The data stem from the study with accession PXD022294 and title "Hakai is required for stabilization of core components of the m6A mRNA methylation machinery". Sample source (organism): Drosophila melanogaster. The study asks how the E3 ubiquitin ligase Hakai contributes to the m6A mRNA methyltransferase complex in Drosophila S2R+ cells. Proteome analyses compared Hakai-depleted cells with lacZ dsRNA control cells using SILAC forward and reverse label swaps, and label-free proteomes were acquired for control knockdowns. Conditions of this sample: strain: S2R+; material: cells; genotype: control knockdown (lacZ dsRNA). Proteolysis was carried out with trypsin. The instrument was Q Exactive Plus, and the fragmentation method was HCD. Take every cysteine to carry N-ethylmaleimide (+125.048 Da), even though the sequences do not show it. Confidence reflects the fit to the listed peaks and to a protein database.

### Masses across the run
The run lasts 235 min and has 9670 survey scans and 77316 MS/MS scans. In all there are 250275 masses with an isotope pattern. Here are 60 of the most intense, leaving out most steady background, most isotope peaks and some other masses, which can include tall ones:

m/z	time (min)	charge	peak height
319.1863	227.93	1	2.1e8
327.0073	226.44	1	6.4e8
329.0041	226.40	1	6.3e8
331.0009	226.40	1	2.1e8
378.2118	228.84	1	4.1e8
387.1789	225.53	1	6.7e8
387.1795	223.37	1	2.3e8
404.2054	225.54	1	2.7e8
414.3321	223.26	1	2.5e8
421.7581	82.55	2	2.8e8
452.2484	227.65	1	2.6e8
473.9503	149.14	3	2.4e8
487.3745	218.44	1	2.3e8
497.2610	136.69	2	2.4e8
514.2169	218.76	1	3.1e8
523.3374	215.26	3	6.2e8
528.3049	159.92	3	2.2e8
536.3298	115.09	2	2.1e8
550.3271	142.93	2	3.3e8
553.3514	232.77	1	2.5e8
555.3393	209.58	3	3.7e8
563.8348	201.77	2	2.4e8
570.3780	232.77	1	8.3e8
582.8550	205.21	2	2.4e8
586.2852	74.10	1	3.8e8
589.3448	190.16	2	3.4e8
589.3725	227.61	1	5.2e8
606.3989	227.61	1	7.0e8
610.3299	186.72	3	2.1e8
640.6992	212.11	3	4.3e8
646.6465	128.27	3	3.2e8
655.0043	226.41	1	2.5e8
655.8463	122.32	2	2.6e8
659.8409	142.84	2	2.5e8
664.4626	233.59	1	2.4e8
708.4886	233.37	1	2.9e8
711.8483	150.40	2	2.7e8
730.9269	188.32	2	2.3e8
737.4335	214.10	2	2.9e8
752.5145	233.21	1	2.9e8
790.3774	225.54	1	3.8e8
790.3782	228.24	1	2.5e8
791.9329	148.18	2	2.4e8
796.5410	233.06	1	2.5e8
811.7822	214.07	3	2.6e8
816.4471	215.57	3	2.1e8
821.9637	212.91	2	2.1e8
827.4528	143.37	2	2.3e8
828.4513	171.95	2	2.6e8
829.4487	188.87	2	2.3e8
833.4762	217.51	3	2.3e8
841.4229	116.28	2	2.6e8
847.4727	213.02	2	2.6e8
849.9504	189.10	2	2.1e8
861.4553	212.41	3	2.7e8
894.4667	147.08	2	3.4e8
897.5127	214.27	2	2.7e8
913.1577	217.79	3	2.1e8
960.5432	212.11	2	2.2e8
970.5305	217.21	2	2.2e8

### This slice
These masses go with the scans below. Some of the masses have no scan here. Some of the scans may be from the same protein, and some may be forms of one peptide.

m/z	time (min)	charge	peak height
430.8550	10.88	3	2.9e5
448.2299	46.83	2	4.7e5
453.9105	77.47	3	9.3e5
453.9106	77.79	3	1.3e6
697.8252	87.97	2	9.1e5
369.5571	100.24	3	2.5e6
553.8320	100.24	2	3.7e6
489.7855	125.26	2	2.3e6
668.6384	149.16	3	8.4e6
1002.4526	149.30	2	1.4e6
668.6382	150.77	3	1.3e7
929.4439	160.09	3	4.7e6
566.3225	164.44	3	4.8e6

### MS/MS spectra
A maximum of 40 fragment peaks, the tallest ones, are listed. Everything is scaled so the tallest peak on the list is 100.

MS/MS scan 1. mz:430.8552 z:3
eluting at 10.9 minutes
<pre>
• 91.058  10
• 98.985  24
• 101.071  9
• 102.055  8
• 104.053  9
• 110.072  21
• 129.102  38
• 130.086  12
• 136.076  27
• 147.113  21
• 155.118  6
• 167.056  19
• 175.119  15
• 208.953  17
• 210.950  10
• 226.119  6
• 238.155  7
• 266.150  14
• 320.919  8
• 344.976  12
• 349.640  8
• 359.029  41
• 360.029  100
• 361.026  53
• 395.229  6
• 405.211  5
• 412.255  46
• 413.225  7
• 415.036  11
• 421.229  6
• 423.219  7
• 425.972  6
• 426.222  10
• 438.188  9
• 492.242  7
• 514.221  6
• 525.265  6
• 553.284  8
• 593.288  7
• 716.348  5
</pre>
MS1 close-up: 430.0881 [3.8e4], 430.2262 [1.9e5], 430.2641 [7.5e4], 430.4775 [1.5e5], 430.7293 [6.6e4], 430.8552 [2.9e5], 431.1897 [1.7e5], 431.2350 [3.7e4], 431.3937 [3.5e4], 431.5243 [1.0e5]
Suggested sequence: YHHMETSSGNK
Posterior probability: 0.99
Source protein: Protein DOP1 homolog (CG15099, A1ZBE8)
Fragment assignments:
E immonium	102.055
M immonium	104.053
H immonium	110.072
y1-H2O	129.102
y1-NH3	130.086
Y immonium	136.076
y1	147.113
b5++	349.640
y4	405.211
b3	438.188
y5	492.242
y6	593.288

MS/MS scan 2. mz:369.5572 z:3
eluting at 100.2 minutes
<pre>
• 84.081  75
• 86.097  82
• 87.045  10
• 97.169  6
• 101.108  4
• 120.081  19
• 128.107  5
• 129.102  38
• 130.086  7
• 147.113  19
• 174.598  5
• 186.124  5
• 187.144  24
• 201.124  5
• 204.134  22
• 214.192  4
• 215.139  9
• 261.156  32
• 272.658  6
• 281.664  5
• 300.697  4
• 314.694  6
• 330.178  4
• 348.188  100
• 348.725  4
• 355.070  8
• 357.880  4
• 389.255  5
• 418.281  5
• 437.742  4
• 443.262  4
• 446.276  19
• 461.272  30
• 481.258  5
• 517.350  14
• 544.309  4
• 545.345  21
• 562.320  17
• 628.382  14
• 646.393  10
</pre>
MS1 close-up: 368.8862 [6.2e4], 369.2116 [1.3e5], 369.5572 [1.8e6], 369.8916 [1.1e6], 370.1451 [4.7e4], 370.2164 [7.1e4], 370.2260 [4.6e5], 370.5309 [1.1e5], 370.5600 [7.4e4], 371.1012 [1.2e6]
Suggested sequence: KIFGVTLSGGK
Posterior probability: 0.99
Source protein: Protein DOP1 homolog (CG15099, A1ZBE8)
Fragment assignments:
K-NH3 immonium	84.081
L/I immonium	86.097
a1	101.108
F immonium	120.081
y1-H2O	129.102
y1-NH3	130.086
y1	147.113
y4++	174.598
b3-H2O++	186.124
int(TL-CO)	187.144
int(VT)	201.124
y2	204.134
a2	214.192
int(TL)	215.139
y3	261.156
y6-H2O++	272.658
y6++	281.664
b6-H2O++	314.694
y4-H2O	330.178
y4	348.188
b3	389.255
a4	418.281
y5-H2O	443.262
b4	446.276
y5	461.272
a5	517.350
y6-H2O	544.309
b5	545.345
y6	562.320
b6-H2O	628.382
b6	646.393

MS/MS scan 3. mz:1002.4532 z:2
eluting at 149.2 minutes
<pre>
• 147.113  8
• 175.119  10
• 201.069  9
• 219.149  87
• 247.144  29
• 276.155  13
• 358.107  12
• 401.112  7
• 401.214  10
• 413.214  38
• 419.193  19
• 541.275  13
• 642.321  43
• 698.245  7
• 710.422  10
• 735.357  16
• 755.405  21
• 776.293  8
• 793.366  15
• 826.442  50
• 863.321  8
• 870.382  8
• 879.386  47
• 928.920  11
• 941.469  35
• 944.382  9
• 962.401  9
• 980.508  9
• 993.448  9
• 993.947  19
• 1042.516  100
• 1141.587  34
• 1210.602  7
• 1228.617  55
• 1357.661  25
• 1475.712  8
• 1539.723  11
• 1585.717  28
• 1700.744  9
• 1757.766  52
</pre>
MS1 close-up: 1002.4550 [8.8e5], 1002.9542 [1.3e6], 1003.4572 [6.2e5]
Suggested sequence: FVGDCESVTDALTQHEK
Posterior probability: 0.99
Source protein: Protein DOP1 homolog (CG15099, A1ZBE8)
Fragment assignments:
y1	147.113
a2	219.149
b2	247.144
y2	276.155
int(CE)	358.107
int(GDC)	401.112
y3	413.214
b4	419.193
y4	541.275
y5	642.321
y6	755.405
b6	776.293
y13++	793.366
y7	826.442
b7	863.321
y15-H2O++	870.382
y15++	879.386
y16++	928.920
y8	941.469
b8-H2O	944.382
b8	962.401
p-H2O++	993.448
p-NH3++	993.947
y9	1042.516
y10	1141.587
y11-H2O	1210.602
y11	1228.617
y12	1357.661
y13	1585.717
y14	1700.744
y15	1757.766

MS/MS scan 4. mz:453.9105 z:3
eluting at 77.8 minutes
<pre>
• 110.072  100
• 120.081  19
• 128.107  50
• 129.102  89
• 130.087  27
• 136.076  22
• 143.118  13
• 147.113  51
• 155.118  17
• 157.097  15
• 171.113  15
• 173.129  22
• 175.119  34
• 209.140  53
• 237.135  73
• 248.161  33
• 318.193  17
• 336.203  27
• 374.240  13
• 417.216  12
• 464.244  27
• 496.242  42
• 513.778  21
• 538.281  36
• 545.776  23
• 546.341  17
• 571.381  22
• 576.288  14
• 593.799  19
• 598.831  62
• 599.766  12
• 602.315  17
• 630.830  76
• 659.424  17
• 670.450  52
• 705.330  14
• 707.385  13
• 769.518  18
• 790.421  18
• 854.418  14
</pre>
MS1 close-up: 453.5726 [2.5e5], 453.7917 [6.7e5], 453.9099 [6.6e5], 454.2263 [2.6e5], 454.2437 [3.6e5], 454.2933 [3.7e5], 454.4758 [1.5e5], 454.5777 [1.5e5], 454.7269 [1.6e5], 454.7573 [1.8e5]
Suggested sequence: VGIVHM(ox)QQLYR
Posterior probability: 0.99
Source protein: Protein DOP1 homolog (CG15099, A1ZBE8)
Fragment assignments:
H immonium	110.072
a2	129.102
Y immonium	136.076
b2	157.097
y1	175.119
y7-CH4SO++	464.244
y7++	496.242
y8-CH4SO++	513.778
y8++	545.776
y10-CH4SO++	598.831
y9++	602.315
y10++	630.830
y5	707.385
y6-CH4SO	790.421
y6	854.418
Probably co-isolated: HVVPLLTK [z=2] - y1 147.113, b2 237.135, y2 248.161, b3 336.203, b5 546.341, y5 571.381, b6 659.424, y6 670.450, y7 769.518

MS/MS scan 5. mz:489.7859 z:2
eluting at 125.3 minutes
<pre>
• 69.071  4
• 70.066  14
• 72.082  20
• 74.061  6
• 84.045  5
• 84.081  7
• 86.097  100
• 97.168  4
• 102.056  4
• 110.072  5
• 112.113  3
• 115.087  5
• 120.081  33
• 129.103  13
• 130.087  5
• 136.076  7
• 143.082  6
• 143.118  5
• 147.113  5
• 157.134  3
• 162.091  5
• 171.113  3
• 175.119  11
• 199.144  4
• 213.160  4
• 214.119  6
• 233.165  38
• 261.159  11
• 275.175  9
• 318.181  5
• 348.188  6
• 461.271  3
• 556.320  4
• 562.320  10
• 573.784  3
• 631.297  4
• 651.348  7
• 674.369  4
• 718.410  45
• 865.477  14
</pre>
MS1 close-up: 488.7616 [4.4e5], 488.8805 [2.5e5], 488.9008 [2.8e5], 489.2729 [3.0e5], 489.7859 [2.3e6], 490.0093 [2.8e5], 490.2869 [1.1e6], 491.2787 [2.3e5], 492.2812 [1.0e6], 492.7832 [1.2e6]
Against scan 2, the neutral mass is about 128.09 Da lighter. The peaks in common include scan 2's y1, y4, y5 and y6. Moved by the same mass: that scan's b3 to 261.159 (b2 here), b4 to 318.181 (b3 here).
Suggested sequence: IFGVTLSGGK
Posterior probability: 0.99
Source protein: Protein DOP1 homolog (CG15099, A1ZBE8)
Fragment assignments:
V immonium	72.082
T immonium	74.061
K-NH3 immonium	84.081
L/I immonium	86.097
F immonium	120.081
y1-H2O	129.103
y1-NH3	130.087
y1	147.113
a2	233.165
b2	261.159
b3	318.181
y4	348.188
y5	461.271
y6	562.320
b7	718.410
y9	865.477

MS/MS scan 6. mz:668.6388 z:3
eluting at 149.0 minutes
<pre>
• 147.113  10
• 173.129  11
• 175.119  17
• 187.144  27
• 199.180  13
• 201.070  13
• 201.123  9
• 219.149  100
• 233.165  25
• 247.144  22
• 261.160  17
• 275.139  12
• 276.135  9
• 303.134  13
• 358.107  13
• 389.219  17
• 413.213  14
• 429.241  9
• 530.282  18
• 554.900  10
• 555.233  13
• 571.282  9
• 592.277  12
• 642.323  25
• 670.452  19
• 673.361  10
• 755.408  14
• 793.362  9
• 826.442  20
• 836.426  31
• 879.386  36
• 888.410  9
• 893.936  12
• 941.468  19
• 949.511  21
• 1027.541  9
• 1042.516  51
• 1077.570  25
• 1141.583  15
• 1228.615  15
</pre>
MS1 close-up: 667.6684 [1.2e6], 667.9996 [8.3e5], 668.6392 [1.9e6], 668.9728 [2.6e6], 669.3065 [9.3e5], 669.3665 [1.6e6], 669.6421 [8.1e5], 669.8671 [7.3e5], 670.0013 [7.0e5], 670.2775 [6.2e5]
Same neutral mass as scan 3, in a different charge state and at about the same time. The peaks in common include that scan's y6, y7, y8, y9, y10, y11, y13++ and y15++.
Suggested sequence: FVGDCESVTDALTQHEK
Posterior probability: 0.99
Source protein: Protein DOP1 homolog (CG15099, A1ZBE8)
Fragment assignments:
y1	147.113
int(VT-CO)	173.129
int(VT)	201.123
a2	219.149
b2	247.144
int(CE)	358.107
y3	413.213
y5	642.323
y6	755.408
y13++	793.362
y7	826.442
y15++	879.386
y8	941.468
y9	1042.516
y10	1141.583
y11	1228.615

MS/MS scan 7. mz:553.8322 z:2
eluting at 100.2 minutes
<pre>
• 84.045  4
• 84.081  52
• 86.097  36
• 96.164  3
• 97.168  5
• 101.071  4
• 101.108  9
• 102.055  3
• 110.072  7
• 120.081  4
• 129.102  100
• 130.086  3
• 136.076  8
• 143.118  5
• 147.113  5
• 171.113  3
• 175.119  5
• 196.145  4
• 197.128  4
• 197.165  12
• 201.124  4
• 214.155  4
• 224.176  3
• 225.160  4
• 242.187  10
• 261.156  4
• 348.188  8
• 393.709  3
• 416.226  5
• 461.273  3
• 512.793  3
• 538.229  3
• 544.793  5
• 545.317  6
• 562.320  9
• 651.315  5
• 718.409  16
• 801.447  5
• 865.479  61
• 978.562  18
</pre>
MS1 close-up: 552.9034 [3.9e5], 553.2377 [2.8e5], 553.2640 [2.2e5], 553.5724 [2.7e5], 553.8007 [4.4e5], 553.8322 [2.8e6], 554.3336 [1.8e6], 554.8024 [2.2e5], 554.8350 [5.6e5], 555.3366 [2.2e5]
Same neutral mass as scan 2, at another charge and at about the same time. Shared peaks include that scan's y1, y3, y4, y5 and y6.
Suggested sequence: KIFGVTLSGGK
Posterior probability: 0.99
Source protein: Protein DOP1 homolog (CG15099, A1ZBE8)
Fragment assignments:
K-NH3 immonium	84.081
L/I immonium	86.097
a1	101.108
F immonium	120.081
y1-H2O	129.102
y1-NH3	130.086
y1	147.113
int(VT)	201.124
b2-H2O	224.176
b2-NH3	225.160
b2	242.187
y3	261.156
y4	348.188
y5	461.273
p-NH3++	545.317
y6	562.320
y8	718.409
y9	865.479
y10	978.562

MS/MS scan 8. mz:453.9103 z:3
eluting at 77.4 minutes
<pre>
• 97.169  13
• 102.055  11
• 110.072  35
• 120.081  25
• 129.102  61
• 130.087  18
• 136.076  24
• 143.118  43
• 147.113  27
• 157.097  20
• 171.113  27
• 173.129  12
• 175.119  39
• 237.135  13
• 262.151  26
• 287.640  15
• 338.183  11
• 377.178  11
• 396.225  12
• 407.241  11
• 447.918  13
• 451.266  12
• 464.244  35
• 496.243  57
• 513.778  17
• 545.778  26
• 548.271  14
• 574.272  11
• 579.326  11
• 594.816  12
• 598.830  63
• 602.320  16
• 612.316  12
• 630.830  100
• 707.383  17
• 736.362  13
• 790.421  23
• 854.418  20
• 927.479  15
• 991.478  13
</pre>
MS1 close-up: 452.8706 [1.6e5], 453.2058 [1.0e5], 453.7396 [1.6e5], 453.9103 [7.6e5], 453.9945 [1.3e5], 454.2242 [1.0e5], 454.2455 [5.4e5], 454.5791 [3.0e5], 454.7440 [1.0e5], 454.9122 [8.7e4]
The same precursor as scan 4 and at about the same time. Shared peaks include that scan's b2, y1, y5, y6, y7++, y8++, y9++ and y10++.
Suggested sequence: VGIVHM(ox)QQLYR
Posterior probability: 0.99
Source protein: Protein DOP1 homolog (CG15099, A1ZBE8)
Fragment assignments:
H immonium	110.072
a2	129.102
Y immonium	136.076
int(GI-CO)	143.118
b2	157.097
int(GI)	171.113
y1	175.119
int(VH)	237.135
y2	338.183
int(GIVH)	407.241
y3	451.266
y7-CH4SO++	464.244
y7++	496.243
y8-CH4SO++	513.778
y8++	545.778
y4	579.326
y10-CH4SO++	598.830
y9++	602.320
y10++	630.830
y5	707.383
y6-CH4SO	790.421
y6	854.418
y7-CH4SO	927.479
y7	991.478

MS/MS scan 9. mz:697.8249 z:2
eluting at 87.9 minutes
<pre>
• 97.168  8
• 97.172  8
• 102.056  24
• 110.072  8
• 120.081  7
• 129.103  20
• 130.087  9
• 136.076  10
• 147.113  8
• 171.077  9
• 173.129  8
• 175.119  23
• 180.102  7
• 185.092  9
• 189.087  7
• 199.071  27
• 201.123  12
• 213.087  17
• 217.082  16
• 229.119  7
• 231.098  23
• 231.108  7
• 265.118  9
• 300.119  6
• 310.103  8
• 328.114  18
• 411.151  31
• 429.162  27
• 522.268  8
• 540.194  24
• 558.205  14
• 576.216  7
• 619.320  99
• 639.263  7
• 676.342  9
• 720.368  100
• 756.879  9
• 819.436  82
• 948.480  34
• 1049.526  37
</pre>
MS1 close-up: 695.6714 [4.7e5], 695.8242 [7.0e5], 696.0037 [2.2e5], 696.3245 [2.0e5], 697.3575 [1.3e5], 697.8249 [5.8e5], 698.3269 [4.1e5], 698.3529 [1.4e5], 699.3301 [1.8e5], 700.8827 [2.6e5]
Suggested sequence: ESETEVTPAFER
Posterior probability: 0.99
Source protein: Protein DOP1 homolog (CG15099, A1ZBE8)
Fragment assignments:
a1	102.056
F immonium	120.081
int(VT-CO)	173.129
y1	175.119
a2	189.087
b2-H2O	199.071
int(VT)	201.123
int(ET-H2O)	213.087
b2	217.082
int(EV)	229.119
int(ET)	231.098
b3-H2O	328.114
b4-H2O	429.162
y4	522.268
b5-H2O	558.205
b5	576.216
y5	619.320
y6	720.368
y7	819.436
y8	948.480
y9	1049.526

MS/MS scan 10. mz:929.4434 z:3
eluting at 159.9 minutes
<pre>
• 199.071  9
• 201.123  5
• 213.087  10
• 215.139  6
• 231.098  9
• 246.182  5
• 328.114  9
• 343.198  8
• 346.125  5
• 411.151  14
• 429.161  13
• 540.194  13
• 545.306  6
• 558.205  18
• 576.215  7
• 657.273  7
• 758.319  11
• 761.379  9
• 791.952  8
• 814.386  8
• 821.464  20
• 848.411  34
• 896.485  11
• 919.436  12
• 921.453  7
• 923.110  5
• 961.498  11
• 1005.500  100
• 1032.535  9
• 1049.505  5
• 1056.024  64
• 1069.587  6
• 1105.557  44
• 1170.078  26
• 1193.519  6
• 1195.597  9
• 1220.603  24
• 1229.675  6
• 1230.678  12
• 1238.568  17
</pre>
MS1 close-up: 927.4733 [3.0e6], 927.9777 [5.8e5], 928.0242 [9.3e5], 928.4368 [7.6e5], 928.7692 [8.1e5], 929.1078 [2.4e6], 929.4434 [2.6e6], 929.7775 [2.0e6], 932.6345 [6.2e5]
Suggested sequence: ESETEVTPAFERDVYAISSEQGNVK picked at isotope +1
Posterior probability: 0.99
Source protein: Protein DOP1 homolog (CG15099, A1ZBE8)
Fragment assignments:
b2-H2O	199.071
int(VT)	201.123
int(ET-H2O)	213.087
int(ET)	231.098
y2	246.182
b3-H2O	328.114
y3-NH3	343.198
b3	346.125
b4-H2O	429.161
y5	545.306
b5-H2O	558.205
b5	576.215
b6-H2O	657.273
b7-H2O	758.319
y7	761.379
y8	848.411
y16++	921.453
p-H2O+++	923.110
y9	961.498
y18++	1005.500
y10	1032.535
y19++	1056.024
y20++	1105.557
y21++	1170.078
y11	1195.597
y22++	1220.603

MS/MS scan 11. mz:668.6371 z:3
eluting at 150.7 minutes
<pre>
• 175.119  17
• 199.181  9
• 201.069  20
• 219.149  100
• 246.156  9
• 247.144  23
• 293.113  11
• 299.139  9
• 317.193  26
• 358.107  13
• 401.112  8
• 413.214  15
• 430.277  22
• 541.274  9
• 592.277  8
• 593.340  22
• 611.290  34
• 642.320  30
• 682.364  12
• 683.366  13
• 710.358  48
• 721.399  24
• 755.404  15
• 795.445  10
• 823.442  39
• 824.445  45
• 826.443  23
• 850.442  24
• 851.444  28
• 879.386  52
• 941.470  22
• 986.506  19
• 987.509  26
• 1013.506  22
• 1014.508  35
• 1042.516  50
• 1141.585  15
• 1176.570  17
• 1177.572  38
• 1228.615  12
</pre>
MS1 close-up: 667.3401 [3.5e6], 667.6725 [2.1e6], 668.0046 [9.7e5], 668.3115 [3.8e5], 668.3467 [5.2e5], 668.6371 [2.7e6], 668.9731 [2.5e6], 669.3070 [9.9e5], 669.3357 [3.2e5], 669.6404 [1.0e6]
Same neutral mass as scan 3, in a different charge state. Recurring here: that scan's y5, y6, y7, y8, y9, y10, y11 and y15++.
Suggested sequence: FVGDCESVTDALTQHEK
Posterior probability: 0.99
Source protein: Protein DOP1 homolog (CG15099, A1ZBE8)
Fragment assignments:
a2	219.149
b2	247.144
int(GDC)	401.112
y3	413.214
y4	541.274
y5	642.320
y6	755.404
y7	826.443
y15++	879.386
y8	941.470
y9	1042.516
y10	1141.585
y11	1228.615

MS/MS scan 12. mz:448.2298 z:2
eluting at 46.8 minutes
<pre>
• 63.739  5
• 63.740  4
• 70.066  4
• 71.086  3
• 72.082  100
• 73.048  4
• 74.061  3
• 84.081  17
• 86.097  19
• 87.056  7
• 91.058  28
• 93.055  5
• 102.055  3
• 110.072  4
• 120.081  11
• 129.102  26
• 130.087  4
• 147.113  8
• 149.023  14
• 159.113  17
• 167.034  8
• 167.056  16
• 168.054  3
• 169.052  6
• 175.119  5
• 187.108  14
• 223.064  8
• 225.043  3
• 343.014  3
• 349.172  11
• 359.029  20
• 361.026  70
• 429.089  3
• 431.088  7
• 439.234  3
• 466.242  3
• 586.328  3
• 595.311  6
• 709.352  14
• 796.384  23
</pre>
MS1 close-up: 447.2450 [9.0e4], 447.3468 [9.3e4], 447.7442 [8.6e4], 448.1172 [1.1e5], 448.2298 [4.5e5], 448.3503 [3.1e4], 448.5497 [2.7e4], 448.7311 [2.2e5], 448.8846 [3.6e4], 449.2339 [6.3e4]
Suggested sequence: VSNFVSDK
Posterior probability: 0.99
Source protein: Protein DOP1 homolog (CG15099, A1ZBE8)
Fragment assignments:
V immonium	72.082
K-NH3 immonium	84.081
N immonium	87.056
F immonium	120.081
y1-H2O	129.102
y1-NH3	130.087
y1	147.113
a2	159.113
b2	187.108
y3	349.172
y5	595.311
y6	709.352
y7	796.384

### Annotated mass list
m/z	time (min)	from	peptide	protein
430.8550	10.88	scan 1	YHHMETSSGNK	CG15099
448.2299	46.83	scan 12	VSNFVSDK	CG15099
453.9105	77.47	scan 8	VGIVHM(ox)QQLYR	CG15099
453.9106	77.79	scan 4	VGIVHM(ox)QQLYR	CG15099
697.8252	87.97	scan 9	ESETEVTPAFER	CG15099
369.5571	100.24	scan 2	KIFGVTLSGGK	CG15099
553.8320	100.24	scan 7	KIFGVTLSGGK	CG15099
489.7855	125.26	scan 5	IFGVTLSGGK	CG15099
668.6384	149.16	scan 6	FVGDCESVTDALTQHEK	CG15099
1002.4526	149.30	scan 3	FVGDCESVTDALTQHEK	CG15099
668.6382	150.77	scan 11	FVGDCESVTDALTQHEK	CG15099
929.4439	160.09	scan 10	ESETEVTPAFERDVYAISSEQGNVK picked at isotope +1	CG15099
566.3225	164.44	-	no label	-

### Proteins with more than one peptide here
- Scans 1, 2, 3, 4, 5, 6, 7, 8, 9, 10, 11 and 12: 8 peptides of Protein DOP1 homolog (CG15099, A1ZBE8). These scans cover residues 1124-1170, 1181-1191, 1195-1202 and 1325-1341 of its 2599 residues.